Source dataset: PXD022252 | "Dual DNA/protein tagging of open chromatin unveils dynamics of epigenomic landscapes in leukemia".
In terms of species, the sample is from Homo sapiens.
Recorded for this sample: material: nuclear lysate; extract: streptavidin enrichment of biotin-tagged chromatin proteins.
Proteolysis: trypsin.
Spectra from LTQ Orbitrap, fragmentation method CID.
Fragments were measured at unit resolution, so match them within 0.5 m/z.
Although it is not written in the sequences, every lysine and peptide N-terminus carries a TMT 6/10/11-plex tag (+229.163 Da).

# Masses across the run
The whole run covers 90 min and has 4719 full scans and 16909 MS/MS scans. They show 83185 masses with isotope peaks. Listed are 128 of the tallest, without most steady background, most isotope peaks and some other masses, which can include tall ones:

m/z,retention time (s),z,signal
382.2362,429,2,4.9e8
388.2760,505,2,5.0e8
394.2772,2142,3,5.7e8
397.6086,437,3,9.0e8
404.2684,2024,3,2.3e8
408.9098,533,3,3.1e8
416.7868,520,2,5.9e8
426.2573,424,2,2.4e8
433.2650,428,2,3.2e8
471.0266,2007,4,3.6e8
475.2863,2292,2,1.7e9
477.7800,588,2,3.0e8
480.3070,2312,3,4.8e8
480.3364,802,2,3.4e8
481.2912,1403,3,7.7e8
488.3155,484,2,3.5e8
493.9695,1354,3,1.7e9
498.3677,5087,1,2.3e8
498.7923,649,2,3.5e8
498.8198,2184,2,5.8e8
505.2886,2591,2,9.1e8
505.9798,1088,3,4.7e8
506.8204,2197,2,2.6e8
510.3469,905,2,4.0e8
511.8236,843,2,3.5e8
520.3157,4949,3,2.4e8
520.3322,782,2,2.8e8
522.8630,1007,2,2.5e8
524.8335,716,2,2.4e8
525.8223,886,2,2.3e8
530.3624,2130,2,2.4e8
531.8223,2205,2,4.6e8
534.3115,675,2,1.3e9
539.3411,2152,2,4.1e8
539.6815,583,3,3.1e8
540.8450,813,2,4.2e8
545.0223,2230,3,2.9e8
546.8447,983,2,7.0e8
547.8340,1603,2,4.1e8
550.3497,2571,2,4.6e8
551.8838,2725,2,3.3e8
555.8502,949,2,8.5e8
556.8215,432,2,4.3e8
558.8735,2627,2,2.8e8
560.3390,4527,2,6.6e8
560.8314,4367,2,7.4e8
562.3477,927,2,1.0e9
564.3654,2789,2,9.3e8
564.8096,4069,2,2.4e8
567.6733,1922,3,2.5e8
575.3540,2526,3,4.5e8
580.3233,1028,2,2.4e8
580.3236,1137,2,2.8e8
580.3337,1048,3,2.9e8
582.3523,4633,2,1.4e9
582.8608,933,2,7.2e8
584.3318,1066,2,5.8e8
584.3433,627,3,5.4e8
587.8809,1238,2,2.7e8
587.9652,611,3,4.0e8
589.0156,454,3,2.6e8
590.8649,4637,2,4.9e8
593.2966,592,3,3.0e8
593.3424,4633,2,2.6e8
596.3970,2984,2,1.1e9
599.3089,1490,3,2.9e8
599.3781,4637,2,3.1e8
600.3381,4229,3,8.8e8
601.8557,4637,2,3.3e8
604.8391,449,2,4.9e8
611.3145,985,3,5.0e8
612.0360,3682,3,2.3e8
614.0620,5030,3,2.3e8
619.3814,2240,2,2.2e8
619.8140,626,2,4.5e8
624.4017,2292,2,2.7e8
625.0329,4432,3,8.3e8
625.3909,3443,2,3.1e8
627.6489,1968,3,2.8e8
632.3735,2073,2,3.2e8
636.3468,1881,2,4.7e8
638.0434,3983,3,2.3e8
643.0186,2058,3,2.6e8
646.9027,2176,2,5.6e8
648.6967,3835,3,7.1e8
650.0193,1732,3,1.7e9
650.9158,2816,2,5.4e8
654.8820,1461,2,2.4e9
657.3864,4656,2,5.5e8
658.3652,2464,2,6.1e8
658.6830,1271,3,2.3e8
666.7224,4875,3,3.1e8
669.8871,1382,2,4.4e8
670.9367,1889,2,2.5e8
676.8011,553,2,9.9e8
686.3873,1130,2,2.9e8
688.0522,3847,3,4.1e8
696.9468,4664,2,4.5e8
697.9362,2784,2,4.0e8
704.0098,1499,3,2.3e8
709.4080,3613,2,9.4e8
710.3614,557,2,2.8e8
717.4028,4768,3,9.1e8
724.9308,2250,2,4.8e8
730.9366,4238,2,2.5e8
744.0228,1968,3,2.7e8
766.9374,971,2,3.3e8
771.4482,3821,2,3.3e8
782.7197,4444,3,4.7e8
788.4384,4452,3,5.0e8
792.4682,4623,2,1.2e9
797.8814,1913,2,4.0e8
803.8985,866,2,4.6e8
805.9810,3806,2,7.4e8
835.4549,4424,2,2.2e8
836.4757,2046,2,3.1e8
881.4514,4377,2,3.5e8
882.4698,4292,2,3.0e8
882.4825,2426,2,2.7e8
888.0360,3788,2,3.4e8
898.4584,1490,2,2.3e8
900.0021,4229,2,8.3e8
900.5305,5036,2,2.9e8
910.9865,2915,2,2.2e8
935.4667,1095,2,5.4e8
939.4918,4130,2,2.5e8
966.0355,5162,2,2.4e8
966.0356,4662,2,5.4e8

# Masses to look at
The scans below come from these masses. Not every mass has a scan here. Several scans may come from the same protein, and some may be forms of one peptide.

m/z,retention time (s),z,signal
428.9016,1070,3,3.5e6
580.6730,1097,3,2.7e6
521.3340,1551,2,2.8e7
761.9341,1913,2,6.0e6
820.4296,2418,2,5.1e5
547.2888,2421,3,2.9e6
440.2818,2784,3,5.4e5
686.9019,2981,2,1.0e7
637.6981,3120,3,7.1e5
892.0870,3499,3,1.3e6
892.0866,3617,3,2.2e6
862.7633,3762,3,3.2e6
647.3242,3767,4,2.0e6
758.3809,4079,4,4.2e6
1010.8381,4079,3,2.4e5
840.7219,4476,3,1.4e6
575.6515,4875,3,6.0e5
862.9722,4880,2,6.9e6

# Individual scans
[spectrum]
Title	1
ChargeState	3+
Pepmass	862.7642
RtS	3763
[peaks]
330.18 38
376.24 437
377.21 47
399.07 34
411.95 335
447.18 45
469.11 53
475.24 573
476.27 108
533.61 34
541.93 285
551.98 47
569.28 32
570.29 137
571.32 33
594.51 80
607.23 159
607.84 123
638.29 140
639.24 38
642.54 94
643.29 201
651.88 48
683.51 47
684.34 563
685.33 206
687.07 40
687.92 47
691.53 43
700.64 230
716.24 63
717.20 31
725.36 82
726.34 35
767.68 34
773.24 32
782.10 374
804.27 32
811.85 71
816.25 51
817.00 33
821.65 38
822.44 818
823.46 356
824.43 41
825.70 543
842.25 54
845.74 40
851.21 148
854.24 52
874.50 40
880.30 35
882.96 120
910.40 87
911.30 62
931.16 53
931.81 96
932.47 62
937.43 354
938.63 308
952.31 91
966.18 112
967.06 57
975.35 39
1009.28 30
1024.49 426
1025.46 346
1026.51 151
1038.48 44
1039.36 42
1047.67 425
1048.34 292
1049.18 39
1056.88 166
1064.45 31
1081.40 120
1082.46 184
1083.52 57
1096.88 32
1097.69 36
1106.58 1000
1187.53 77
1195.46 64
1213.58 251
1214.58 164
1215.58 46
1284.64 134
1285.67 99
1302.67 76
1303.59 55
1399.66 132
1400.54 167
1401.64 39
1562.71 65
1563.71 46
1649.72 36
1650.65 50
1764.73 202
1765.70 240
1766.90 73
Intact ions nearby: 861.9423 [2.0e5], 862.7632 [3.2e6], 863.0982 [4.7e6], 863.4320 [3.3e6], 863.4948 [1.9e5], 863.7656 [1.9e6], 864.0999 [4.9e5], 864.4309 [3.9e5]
Best match: LNINPEDGMADYSDPSYVK (99%)
Protein: Cell division cycle 5-like protein (CDC5L, Q99459)
Matched peaks: 376.24 is y1; 475.24 is y2; 638.29 is y3; 725.36 is y4; 822.44 is y5; 411.95 is y5²⁺; 937.43 is y6; 1024.49 is y7; 1187.53 is y8; 1302.67 is y9; 651.88 is y9²⁺; 952.31 is y15²⁺; 570.29 is b3; 684.34 is b4; 910.40 is b6; 1082.46 is b8; 541.93 is b8²⁺; 1213.58 is b9; 607.23 is b9²⁺; 1284.64 is b10; 1399.66 is b11; 700.64 is b11²⁺; 1562.71 is b12; 782.10 is b12²⁺; 1649.72 is b13; 825.70 is b13²⁺; 1764.73 is b14; 882.96 is b14²⁺; 931.81 is b15²⁺; 1064.45 is b8-H2O; 1047.67 is b17-H2O²⁺; 377.21 is y1 isotope; 476.27 is y2 isotope; 571.32 is b3 isotope; 639.24 is y3 isotope; 685.33 is b4 isotope; 726.34 is y4 isotope; 823.46 is y5 isotope; 911.30 is b6 isotope; 1083.52 is b8 isotope; 1214.58 is b9 isotope; 1285.67 is b10 isotope; 1303.59 is y9 isotope; 1563.71 is b12 isotope; 1765.70 is b14 isotope

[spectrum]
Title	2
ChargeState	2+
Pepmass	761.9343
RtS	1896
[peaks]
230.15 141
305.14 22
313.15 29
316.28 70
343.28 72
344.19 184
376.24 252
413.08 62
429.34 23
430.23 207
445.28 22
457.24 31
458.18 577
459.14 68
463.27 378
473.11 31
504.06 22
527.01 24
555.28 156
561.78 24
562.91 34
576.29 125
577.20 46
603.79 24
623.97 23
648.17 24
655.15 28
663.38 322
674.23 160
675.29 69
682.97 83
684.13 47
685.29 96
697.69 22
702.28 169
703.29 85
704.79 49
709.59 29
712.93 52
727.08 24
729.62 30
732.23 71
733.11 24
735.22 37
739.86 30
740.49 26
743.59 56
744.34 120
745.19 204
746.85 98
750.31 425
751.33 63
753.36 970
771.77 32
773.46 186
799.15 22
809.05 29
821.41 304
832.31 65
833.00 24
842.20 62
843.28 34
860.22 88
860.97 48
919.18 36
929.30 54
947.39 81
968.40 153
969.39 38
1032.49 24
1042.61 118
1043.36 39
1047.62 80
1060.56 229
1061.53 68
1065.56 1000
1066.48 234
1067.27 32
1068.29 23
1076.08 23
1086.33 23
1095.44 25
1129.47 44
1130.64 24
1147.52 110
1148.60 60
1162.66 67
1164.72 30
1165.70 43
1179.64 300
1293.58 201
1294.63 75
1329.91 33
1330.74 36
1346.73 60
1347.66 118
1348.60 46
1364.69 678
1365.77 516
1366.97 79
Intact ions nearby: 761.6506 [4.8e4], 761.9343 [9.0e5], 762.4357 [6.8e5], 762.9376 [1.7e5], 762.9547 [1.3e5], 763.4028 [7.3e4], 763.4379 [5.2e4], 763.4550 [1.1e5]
Best match: NNPFASSISK (99%)
Protein: Ubinuclein-1 (UBN1, Q9NPG3)
Matched peaks: 376.24 is y1; 463.27 is y2; 576.29 is y3; 663.38 is y4; 750.31 is y5; 821.41 is y6; 968.40 is y7; 1065.56 is y8; 1179.64 is y9; 344.19 is b1; 458.18 is b2; 555.28 is b3; 702.28 is b4; 773.46 is b5; 947.39 is b7; 1060.56 is b8; 1147.52 is b9; 445.28 is y2-H2O; 1047.62 is y8-H2O; 1162.66 is y9-NH3; 685.29 is b4-NH3; 1042.61 is b8-H2O; 1129.47 is b9-H2O; 316.28 is a1; 430.23 is a2; 1032.49 is a8; 753.36 is precursor-H2O²⁺; 459.14 is b2 isotope; 577.20 is y3 isotope; 703.29 is b4 isotope; 751.33 is y5 isotope; 969.39 is y7 isotope; 1061.53 is b8 isotope; 1066.48 is y8 isotope; 1148.60 is b9 isotope

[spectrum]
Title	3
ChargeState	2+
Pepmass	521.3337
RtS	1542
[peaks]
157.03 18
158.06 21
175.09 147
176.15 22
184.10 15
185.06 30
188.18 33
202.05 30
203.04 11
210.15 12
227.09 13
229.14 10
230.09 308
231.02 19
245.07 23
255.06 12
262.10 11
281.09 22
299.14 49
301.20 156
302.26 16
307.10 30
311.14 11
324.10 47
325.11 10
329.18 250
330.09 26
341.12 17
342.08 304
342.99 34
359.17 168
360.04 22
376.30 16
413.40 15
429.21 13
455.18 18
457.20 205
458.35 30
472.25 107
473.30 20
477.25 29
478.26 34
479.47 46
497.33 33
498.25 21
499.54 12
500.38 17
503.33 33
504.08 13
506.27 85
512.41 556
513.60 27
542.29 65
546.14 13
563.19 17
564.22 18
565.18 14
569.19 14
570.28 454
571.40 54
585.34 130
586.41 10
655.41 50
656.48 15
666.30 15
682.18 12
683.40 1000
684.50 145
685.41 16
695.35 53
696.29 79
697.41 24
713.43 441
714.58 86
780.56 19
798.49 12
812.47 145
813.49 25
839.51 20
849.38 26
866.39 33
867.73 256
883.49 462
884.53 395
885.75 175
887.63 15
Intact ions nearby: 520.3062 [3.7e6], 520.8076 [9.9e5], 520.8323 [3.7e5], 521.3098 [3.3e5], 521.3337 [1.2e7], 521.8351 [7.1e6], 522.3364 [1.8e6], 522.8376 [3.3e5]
Best match: VQLLPSR (99%)
Protein: Nuclear envelope pore membrane protein POM 121 (POM121, Q96HA1) (or a close relative)
Matched peaks: 175.09 is y1; 359.17 is y3; 472.25 is y4; 585.34 is y5; 713.43 is y6; 329.18 is b1; 457.20 is b2; 570.28 is b3; 683.40 is b4; 158.06 is y1-NH3; 245.07 is y2-NH3; 695.35 is y6-H2O; 696.29 is y6-NH3; 301.20 is a1; 542.29 is a3; 655.41 is a4; 512.41 is precursor-H2O²⁺; 360.04 is y3 isotope; 458.35 is b2 isotope; 473.30 is y4 isotope; 571.40 is b3 isotope; 586.41 is y5 isotope; 684.50 is b4 isotope; 697.41 is y6-NH3 isotope; 714.58 is y6 isotope

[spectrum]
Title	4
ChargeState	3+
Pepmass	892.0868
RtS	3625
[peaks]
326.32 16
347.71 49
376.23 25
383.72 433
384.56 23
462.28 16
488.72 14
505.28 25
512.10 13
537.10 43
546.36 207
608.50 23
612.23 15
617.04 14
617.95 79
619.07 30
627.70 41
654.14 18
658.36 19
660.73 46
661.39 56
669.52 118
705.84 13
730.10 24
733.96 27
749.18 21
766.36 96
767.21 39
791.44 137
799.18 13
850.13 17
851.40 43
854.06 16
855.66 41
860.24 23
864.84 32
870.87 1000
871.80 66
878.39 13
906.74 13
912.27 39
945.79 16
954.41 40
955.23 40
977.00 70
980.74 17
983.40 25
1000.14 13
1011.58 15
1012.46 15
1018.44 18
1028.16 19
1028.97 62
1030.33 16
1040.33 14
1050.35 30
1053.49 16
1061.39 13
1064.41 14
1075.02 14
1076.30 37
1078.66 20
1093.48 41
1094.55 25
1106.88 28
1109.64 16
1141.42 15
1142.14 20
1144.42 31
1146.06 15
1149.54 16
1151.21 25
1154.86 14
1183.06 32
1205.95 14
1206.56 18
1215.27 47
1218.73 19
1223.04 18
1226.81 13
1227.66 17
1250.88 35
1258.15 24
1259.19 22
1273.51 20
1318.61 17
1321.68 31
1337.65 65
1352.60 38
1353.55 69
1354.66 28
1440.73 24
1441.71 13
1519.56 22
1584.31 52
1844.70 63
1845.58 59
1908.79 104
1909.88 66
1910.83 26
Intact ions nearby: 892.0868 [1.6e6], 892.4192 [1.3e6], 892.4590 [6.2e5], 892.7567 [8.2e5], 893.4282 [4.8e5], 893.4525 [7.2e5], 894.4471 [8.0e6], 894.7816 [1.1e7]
Best match: PARPDPIDMDEDELEM[Oxidation]LSEAR (99%)
Protein: Cell division cycle 5-like protein (CDC5L, Q99459)
Matched peaks: 851.40 is y7; 1093.48 is y9; 1908.79 is y16; 766.36 is b5; 383.72 is b5²⁺; 546.36 is b8²⁺; 733.96 is b11²⁺; 791.44 is b12²⁺; 977.00 is b15²⁺; 1215.27 is b19²⁺; 669.52 is b10²⁺ or y11²⁺; 767.21 is b5 isotope; 1094.55 is y9 isotope; 1909.88 is y16 isotope

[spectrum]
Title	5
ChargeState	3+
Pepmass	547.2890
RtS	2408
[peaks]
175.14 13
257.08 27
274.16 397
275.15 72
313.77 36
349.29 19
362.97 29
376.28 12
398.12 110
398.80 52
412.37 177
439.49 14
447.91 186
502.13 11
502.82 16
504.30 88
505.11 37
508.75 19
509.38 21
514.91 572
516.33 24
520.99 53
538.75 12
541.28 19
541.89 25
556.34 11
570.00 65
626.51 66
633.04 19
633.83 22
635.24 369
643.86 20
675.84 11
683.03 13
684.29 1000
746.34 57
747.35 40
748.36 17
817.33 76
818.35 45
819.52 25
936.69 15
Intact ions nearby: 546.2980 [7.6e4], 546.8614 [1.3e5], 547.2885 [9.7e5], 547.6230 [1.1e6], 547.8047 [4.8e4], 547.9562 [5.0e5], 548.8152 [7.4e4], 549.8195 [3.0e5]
Best match: RGS[Phospho]NVALMLDVR (85%)
Protein: Tyrosine-protein phosphatase non-receptor type 7 (PTPN7, P35236)
Matched peaks: 274.16 is y2; 746.34 is y6; 817.33 is y7; 412.37 is b5²⁺; 447.91 is b6²⁺; 504.30 is b7²⁺; 570.00 is b8²⁺; 313.77 is b4-H3PO4²⁺; 398.80 is b6-H3PO4²⁺; 520.99 is b8-H3PO4²⁺; 635.24 is b10-H3PO4²⁺; 684.29 is b10²⁺ or b11-H3PO4²⁺; 514.91 is precursor-H3PO4³⁺; 818.35 is y7 isotope

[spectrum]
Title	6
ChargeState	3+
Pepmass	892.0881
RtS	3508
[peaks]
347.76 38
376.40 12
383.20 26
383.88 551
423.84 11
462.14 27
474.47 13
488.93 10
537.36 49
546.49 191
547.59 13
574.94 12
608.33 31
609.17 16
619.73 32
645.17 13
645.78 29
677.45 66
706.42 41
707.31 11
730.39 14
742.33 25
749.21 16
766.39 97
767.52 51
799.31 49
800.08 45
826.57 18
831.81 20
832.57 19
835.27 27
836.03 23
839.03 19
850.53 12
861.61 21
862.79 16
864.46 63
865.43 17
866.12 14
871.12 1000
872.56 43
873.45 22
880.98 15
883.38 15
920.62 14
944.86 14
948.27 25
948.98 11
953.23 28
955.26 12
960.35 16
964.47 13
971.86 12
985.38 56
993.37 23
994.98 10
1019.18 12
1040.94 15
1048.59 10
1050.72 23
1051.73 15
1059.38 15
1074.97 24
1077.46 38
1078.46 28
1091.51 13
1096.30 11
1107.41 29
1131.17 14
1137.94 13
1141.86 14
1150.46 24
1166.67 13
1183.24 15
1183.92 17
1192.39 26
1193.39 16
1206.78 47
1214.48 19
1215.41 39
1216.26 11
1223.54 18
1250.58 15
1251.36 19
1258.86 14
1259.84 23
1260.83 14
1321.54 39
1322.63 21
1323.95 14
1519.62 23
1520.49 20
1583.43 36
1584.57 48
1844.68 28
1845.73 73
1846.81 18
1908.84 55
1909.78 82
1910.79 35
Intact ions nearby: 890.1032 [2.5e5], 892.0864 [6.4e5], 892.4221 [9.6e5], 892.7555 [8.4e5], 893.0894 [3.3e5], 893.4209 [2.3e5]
Same precursor as scan 4, but 2 min earlier. A modification may sit on another residue here, which would move the fragments between the two sites. The peaks in common include that scan's b5, b5²⁺, b8²⁺ and y16.
Best match: PARPDPIDM[Oxidation]DEDELEMLSEAR (99%)
Protein: Cell division cycle 5-like protein (CDC5L, Q99459)
Matched peaks: 462.14 is y4; 706.42 is y6; 835.27 is y7; 1077.46 is y9; 1192.39 is y10; 1321.54 is y11; 1908.84 is y16; 766.39 is b5; 383.88 is b5²⁺; 546.49 is b8²⁺; 619.73 is b9²⁺; 677.45 is b10²⁺; 742.33 is b11²⁺; 799.31 is b12²⁺; 985.38 is b15²⁺; 1050.72 is b16²⁺; 1150.46 is b18²⁺; 707.31 is y6 isotope; 767.52 is b5 isotope; 1078.46 is y9 isotope; 1193.39 is y10 isotope; 1322.63 is y11 isotope

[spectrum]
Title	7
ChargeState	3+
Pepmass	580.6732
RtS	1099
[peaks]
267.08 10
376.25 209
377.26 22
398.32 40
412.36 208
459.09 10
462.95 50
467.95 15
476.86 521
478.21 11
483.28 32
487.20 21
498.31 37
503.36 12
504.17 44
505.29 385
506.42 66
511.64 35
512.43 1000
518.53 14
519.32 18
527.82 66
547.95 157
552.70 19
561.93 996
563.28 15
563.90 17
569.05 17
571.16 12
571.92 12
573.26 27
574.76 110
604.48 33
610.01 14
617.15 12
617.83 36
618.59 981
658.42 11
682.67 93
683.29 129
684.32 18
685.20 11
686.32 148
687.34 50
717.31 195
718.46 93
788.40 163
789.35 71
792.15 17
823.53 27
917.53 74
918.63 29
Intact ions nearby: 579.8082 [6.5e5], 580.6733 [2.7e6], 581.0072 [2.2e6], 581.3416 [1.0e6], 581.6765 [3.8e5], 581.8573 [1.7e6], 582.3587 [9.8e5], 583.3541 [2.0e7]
Best match: GNTALHEAVIEK (99%)
Protein: Ankyrin repeat domain-containing protein 27 (ANKRD27, Q96NW4)
Matched peaks: 376.25 is y1; 505.29 is y2; 717.31 is y4; 788.40 is y5; 917.53 is y6; 527.82 is y7²⁺; 573.26 is b4; 686.32 is b5; 823.53 is b6; 412.36 is b6²⁺; 476.86 is b7²⁺; 512.43 is b8²⁺; 561.93 is b9²⁺; 683.29 is b11²⁺; 487.20 is y2-H2O; 618.59 is b10²⁺ or y3; 574.76 is precursor-H2O³⁺; 377.26 is y1 isotope; 506.42 is y2 isotope; 687.34 is b5 isotope; 718.46 is y4 isotope; 789.35 is y5 isotope; 918.63 is y6 isotope

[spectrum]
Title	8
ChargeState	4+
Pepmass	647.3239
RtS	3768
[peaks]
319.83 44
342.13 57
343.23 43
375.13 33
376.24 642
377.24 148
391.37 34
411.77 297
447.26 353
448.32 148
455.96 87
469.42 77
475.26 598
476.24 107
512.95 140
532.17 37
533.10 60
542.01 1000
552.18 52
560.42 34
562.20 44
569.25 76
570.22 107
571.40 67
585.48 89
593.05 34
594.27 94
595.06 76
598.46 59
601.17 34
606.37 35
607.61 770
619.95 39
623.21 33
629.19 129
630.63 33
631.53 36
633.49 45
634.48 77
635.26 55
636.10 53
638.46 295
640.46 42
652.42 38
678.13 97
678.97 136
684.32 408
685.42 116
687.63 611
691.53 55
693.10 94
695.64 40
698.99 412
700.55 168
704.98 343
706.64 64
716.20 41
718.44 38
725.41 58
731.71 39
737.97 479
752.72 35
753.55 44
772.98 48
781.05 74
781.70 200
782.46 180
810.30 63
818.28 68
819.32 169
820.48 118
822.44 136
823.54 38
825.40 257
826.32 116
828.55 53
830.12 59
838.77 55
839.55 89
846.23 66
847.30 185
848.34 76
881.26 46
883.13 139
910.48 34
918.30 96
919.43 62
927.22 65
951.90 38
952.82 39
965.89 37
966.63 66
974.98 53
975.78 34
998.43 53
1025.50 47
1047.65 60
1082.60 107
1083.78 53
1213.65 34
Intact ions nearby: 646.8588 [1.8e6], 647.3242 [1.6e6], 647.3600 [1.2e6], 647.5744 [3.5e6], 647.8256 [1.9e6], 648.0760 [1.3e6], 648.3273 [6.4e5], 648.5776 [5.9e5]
The same neutral mass as scan 1, in a different charge state and at about the same time. The peaks in common include that scan's b14²⁺, y1, y2, y3, y4, y5, y5²⁺ and y15²⁺.
Best match: LNINPEDGMADYSDPSYVK (99%)
Protein: Cell division cycle 5-like protein (CDC5L, Q99459)
Matched peaks: 376.24 is y1; 475.26 is y2; 638.46 is y3; 725.41 is y4; 822.44 is y5; 411.77 is y5²⁺; 512.95 is y7²⁺; 594.27 is y8²⁺; 687.63 is y10²⁺; 951.90 is y15²⁺; 570.22 is b3; 684.32 is b4; 910.48 is b6; 455.96 is b6²⁺; 1025.50 is b7; 1082.60 is b8; 1213.65 is b9; 607.61 is b9²⁺; 700.55 is b11²⁺; 825.40 is b13²⁺; 883.13 is b14²⁺; 542.01 is b8²⁺ or a3; 781.70 is y12²⁺ or b12²⁺; 377.24 is y1 isotope; 476.24 is y2 isotope; 685.42 is b4 isotope; 823.54 is y5 isotope; 1083.78 is b8 isotope

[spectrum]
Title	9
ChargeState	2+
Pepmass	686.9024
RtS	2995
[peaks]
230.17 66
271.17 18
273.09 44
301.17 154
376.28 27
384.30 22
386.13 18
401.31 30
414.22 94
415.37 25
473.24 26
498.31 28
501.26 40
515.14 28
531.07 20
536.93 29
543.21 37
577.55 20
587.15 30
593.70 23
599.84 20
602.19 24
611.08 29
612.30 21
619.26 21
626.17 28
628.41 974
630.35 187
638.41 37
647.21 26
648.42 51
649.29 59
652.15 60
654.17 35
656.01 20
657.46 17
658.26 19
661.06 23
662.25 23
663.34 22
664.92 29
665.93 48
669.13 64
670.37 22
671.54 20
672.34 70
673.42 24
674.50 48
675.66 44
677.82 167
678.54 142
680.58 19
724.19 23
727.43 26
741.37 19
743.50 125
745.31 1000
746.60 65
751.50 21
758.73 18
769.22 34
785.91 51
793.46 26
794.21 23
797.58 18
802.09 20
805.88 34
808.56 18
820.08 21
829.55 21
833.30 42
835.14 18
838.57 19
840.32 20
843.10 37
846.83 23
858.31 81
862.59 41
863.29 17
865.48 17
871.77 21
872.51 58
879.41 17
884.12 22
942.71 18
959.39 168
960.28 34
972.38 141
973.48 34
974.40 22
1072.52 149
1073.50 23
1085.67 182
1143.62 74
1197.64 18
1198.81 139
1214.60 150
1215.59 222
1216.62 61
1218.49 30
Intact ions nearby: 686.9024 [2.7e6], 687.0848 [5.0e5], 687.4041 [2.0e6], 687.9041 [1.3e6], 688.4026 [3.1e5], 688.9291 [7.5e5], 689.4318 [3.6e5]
Best match: ALSEDINLIR (99%)
Protein: Signal recognition particle receptor subunit alpha (SRPRA, P08240)
Matched peaks: 401.31 is y3; 628.41 is y5; 743.50 is y6; 872.51 is y7; 959.39 is y8; 1072.52 is y9; 301.17 is b1; 414.22 is b2; 501.26 is b3; 630.35 is b4; 745.31 is b5; 858.31 is b6; 972.38 is b7; 1085.67 is b8; 1198.81 is b9; 384.30 is y3-NH3; 498.31 is y4-NH3; 727.43 is b5-H2O; 273.09 is a1; 473.24 is a3; 677.82 is precursor-H2O²⁺; 415.37 is b2 isotope; 960.28 is y8 isotope; 973.48 is b7 isotope; 1073.50 is y9 isotope

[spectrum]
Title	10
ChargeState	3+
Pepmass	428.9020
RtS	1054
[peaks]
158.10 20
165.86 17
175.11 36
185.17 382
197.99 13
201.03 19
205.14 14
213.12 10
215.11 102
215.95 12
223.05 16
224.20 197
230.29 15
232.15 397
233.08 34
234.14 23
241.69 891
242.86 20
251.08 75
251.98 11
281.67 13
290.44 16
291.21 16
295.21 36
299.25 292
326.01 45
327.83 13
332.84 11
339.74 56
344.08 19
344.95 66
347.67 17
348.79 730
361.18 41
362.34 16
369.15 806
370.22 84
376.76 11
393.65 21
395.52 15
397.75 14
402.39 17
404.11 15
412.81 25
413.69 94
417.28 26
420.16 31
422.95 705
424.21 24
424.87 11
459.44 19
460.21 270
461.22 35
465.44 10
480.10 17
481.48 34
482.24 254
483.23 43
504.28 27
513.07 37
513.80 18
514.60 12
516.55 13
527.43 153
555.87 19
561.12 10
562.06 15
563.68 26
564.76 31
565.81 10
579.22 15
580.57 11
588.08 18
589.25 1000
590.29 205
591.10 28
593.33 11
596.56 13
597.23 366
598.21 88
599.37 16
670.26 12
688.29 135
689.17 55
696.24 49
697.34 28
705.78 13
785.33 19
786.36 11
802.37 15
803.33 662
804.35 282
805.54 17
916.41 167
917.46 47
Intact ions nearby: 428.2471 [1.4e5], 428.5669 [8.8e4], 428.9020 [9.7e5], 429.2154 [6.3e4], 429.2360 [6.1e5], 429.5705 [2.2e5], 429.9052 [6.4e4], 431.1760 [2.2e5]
Best match: MVEVDLHGR (99%)
Protein: Peregrin (BRPF1, P55201)
Matched peaks: 175.11 is y1; 232.15 is y2; 369.15 is y3; 185.17 is y3²⁺; 482.24 is y4; 241.69 is y4²⁺; 597.23 is y5; 299.25 is y5²⁺; 696.24 is y6; 348.79 is y6²⁺; 413.69 is y7²⁺; 361.18 is b1; 460.21 is b2; 589.25 is b3; 688.29 is b4; 803.33 is b5; 916.41 is b6; 527.43 is b7²⁺; 158.10 is y1-NH3; 215.11 is y2-NH3; 422.95 is precursor-H2O³⁺; 370.22 is y3 isotope; 461.22 is b2 isotope; 483.23 is y4 isotope; 590.29 is b3 isotope; 598.21 is y5 isotope; 689.17 is b4 isotope; 697.34 is y6 isotope; 804.35 is b5 isotope; 917.46 is b6 isotope

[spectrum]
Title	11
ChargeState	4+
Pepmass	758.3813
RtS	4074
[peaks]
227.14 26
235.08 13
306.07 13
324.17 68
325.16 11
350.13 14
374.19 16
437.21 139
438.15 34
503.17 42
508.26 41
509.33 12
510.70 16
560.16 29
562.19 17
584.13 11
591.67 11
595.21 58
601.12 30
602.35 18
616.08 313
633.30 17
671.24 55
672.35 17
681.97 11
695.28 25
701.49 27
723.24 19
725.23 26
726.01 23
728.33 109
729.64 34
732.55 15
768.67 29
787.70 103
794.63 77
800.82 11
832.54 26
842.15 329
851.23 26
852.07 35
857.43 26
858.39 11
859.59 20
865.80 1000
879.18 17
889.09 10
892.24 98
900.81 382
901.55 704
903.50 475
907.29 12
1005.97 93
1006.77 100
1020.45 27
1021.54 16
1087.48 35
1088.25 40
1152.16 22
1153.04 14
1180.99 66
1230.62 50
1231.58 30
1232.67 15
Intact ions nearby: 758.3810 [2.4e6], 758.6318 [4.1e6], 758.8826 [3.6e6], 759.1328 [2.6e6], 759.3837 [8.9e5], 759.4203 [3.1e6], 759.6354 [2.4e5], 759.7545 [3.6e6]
Best match: TTGIVMDSGDGVTHTVPIYEGYALPHA (99%)
Protein: Actin, cytoplasmic 2 (ACTG1, P63261) (or a close relative)
Matched peaks: 227.14 is y2; 324.17 is y3; 437.21 is y4; 508.26 is y5; 671.24 is y6; 728.33 is y7; 857.43 is y8; 1020.45 is y9; 1230.62 is y11; 616.08 is y11²⁺; 701.49 is b5; 832.54 is b6; 1005.97 is b18²⁺; 1087.48 is b19²⁺; 1152.16 is b20²⁺; 892.24 is b16-H2O²⁺; 900.81 is b16²⁺ or y26³⁺; 438.15 is y4 isotope; 509.33 is y5 isotope; 672.35 is y6 isotope; 858.39 is y8 isotope; 1021.54 is y9 isotope; 1231.58 is y11 isotope

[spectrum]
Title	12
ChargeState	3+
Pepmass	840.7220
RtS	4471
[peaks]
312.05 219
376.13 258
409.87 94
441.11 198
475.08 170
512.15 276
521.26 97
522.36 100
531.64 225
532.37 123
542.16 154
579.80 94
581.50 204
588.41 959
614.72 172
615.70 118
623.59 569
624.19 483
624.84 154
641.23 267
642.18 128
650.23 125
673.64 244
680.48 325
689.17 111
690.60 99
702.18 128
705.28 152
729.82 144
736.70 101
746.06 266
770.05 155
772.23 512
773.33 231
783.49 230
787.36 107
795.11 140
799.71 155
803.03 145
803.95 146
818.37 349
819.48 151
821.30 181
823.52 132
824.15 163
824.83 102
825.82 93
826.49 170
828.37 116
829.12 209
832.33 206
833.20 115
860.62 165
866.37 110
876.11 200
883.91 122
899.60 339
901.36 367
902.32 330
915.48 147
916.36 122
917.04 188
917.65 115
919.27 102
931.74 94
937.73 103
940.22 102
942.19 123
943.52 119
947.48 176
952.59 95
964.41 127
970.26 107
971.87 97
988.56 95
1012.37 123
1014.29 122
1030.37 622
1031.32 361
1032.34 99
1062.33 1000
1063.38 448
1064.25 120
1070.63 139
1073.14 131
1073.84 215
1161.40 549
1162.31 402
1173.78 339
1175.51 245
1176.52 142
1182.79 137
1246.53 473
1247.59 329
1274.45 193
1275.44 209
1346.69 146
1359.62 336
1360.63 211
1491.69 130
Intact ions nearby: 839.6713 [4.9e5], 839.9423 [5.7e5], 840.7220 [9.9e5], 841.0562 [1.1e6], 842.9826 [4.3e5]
Best match: PSQFEEDLALMEEMEAEHR (99%)
Protein: DNA polymerase delta catalytic subunit (POLD1, P28340)
Matched peaks: 312.05 is y2; 441.11 is y3; 512.15 is y4; 641.23 is y5; 772.23 is y6; 901.36 is y7; 1030.37 is y8; 1161.40 is y9; 1274.45 is y10; 729.82 is y12²⁺; 787.36 is y13²⁺; 542.16 is b3; 818.37 is b5; 947.48 is b6; 1062.33 is b7; 1175.51 is b8; 588.41 is b8²⁺; 1246.53 is b9; 623.59 is b9²⁺; 1359.62 is b10; 680.48 is b10²⁺; 746.06 is b11²⁺; 1173.78 is b18²⁺; 1012.37 is y8-H2O; 642.18 is y5 isotope; 773.33 is y6 isotope; 819.48 is b5 isotope; 1031.32 is y8 isotope; 1063.38 is b7 isotope; 1162.31 is y9 isotope; 1176.52 is b8 isotope; 1247.59 is b9 isotope; 1360.63 is b10 isotope

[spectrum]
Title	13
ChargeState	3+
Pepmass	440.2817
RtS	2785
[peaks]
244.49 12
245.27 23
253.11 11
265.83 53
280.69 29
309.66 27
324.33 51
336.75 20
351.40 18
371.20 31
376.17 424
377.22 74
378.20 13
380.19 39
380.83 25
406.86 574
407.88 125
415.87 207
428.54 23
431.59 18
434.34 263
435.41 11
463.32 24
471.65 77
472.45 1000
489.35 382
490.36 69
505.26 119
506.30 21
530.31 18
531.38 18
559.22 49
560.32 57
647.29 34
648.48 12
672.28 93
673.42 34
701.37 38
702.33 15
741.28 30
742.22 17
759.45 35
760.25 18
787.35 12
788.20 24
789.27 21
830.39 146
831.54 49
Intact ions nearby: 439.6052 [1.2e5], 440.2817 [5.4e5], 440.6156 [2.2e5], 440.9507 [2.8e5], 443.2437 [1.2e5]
Best match: ETVLSALK (98%)
Protein: Nuclear envelope pore membrane protein POM 121 (POM121, Q96HA1) (or a close relative)
Matched peaks: 376.17 is y1; 489.35 is y2; 245.27 is y2²⁺; 560.32 is y3; 647.29 is y4; 324.33 is y4²⁺; 380.83 is y5²⁺; 559.22 is b3; 672.28 is b4; 759.45 is b5; 380.19 is b5²⁺; 830.39 is b6; 415.87 is b6²⁺; 472.45 is b7²⁺; 406.86 is b6-H2O²⁺; 463.32 is b7-H2O²⁺; 434.34 is precursor-H2O³⁺; 377.22 is y1 isotope; 490.36 is y2 isotope; 648.48 is y4 isotope; 673.42 is b4 isotope; 760.25 is b5 isotope; 831.54 is b6 isotope

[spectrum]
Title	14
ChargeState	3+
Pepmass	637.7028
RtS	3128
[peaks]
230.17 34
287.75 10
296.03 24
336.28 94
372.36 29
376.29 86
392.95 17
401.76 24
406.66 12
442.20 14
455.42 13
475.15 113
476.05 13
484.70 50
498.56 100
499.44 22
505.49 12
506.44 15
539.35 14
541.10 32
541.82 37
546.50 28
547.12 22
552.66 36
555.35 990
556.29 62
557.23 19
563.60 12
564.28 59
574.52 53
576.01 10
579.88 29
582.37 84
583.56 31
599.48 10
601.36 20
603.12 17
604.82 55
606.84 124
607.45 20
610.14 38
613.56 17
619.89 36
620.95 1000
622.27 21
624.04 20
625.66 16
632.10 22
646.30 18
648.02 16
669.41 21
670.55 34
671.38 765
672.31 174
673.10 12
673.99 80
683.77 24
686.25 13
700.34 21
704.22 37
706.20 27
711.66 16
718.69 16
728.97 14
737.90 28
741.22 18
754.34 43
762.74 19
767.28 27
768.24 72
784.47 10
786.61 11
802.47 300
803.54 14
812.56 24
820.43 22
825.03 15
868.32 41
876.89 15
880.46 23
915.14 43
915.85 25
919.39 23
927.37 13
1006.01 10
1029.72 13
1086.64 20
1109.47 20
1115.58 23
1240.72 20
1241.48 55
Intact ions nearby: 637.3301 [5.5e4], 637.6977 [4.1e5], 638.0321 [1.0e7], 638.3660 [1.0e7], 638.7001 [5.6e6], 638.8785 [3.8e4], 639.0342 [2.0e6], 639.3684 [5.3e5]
Best match: QAMHEGLLMPVVK (95%)
Protein: DNA polymerase delta catalytic subunit (POLD1, P28340)
Matched peaks: 376.29 is y1; 475.15 is y2; 574.52 is y3; 671.38 is y4; 336.28 is y4²⁺; 802.47 is y5; 401.76 is y5²⁺; 498.56 is b7²⁺; 1109.47 is b8; 555.35 is b8²⁺; 620.95 is b9²⁺; 476.05 is y2 isotope; 672.31 is y4 isotope; 803.54 is y5 isotope

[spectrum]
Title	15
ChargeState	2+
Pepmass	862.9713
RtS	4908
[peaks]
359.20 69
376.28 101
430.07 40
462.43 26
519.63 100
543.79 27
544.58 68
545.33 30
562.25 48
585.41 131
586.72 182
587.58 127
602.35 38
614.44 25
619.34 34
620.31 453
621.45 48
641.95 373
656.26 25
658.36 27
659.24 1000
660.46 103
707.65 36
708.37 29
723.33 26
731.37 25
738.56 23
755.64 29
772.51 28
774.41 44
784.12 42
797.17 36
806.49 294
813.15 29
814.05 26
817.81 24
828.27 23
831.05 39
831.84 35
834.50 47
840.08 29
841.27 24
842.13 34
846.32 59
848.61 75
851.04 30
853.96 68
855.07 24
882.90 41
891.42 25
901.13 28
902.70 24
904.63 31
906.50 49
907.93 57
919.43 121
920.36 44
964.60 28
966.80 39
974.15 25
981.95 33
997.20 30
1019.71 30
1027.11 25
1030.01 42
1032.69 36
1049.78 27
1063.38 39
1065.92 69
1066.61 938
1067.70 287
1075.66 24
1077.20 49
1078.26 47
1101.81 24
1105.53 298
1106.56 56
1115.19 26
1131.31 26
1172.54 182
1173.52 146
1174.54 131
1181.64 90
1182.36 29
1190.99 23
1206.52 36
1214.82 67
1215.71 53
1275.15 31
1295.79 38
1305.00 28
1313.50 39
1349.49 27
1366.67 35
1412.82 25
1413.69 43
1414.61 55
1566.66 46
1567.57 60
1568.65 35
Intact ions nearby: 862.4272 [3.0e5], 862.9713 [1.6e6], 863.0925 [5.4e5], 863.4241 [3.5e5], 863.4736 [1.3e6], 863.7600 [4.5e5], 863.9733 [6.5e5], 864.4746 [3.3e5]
Best match: EANN[Deamidated]FLWPFK (90%)
Protein: Large ribosomal subunit protein uL30 (RPL7, P18124)
Matched peaks: 376.28 is y1; 620.31 is y3; 806.49 is y4; 1066.61 is y6; 1181.64 is y7; 1366.67 is y9; 659.24 is b4; 919.43 is b6; 1105.53 is b7; 602.35 is y3-H2O; 891.42 is a6; 621.45 is y3 isotope; 920.36 is b6 isotope; 1067.70 is y6 isotope; 1106.56 is b7 isotope

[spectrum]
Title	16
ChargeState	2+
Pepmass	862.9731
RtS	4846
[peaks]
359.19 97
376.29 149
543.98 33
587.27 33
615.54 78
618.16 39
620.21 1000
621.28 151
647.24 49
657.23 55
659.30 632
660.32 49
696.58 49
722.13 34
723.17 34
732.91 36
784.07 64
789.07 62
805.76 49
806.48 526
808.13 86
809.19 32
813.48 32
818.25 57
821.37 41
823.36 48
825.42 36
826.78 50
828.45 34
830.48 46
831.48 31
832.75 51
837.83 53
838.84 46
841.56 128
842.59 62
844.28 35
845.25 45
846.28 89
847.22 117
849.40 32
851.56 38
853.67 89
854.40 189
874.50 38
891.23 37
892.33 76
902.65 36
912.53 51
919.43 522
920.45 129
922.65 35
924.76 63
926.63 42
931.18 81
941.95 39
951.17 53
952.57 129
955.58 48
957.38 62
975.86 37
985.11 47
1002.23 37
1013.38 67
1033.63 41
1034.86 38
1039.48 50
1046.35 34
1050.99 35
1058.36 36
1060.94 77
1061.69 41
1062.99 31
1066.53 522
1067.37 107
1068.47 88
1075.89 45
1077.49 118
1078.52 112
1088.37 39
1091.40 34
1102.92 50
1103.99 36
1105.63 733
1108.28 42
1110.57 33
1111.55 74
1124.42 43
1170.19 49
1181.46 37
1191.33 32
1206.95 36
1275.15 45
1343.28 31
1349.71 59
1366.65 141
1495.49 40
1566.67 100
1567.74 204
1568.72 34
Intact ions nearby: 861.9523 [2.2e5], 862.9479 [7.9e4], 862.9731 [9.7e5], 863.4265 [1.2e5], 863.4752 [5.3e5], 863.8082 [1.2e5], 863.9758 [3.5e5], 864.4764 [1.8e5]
Same precursor as scan 15. Shared peaks include that scan's b4, b7, y1, y3, y4, y6 and y9.
Best match: EANN[Deamidated]FLWPFK (90%)
Protein: Large ribosomal subunit protein uL30 (RPL7, P18124)
Matched peaks: 376.29 is y1; 620.21 is y3; 806.48 is y4; 1066.53 is y6; 1366.65 is y9; 359.19 is b1; 659.30 is b4; 1105.63 is b7; 1077.49 is a7; 919.43 is y5 or b6; 853.67 is precursor-H2O²⁺; 621.28 is y3 isotope; 660.32 is b4 isotope; 1067.37 is y6 isotope

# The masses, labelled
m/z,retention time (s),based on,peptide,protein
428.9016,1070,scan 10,MVEVDLHGR,BRPF1
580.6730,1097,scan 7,GNTALHEAVIEK,ANKRD27
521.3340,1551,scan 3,VQLLPSR,POM121 (or a close relative)
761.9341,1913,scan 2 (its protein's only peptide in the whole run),NNPFASSISK,UBN1 (rests on one peptide)
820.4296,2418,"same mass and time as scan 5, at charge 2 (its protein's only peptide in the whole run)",RGS[Phospho]NVALMLDVR,PTPN7 (rests on one peptide)
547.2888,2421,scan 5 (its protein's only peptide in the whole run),RGS[Phospho]NVALMLDVR,PTPN7 (rests on one peptide)
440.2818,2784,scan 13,ETVLSALK,POM121 (or a close relative)
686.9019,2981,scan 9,ALSEDINLIR,SRPRA
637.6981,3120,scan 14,QAMHEGLLMPVVK,POLD1
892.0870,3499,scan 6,PARPDPIDM[Oxidation]DEDELEMLSEAR,CDC5L
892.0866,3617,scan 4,PARPDPIDMDEDELEM[Oxidation]LSEAR,CDC5L
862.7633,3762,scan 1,LNINPEDGMADYSDPSYVK,CDC5L
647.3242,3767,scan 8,LNINPEDGMADYSDPSYVK,CDC5L
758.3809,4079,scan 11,TTGIVMDSGDGVTHTVPIYEGYALPHA,ACTG1 (or a close relative)
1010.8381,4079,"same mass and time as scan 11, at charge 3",TTGIVMDSGDGVTHTVPIYEGYALPHA,ACTG1 (or a close relative)
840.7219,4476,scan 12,PSQFEEDLALMEEMEAEHR,POLD1
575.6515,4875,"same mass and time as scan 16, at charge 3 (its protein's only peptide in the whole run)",EANN[Deamidated]FLWPFK,RPL7 (rests on one peptide)
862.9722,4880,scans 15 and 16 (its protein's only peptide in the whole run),EANN[Deamidated]FLWPFK,RPL7 (rests on one peptide)

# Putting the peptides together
- Scans 1, 4, 6 and 8: 2 peptides of Cell division cycle 5-like protein (CDC5L, Q99459). These scans cover residues 136-156 and 448-466 of its 802 residues.
- Scans 3 and 13: 2 peptides of Nuclear envelope pore membrane protein POM 121 (POM121, Q96HA1). These scans cover residues 310-317 and 508-514 of its 1249 residues. Each could also come from a close relative.
- Scans 12 and 14: 2 peptides of DNA polymerase delta catalytic subunit (POLD1, P28340). These scans cover residues 31-49 and 562-574 of its 1107 residues.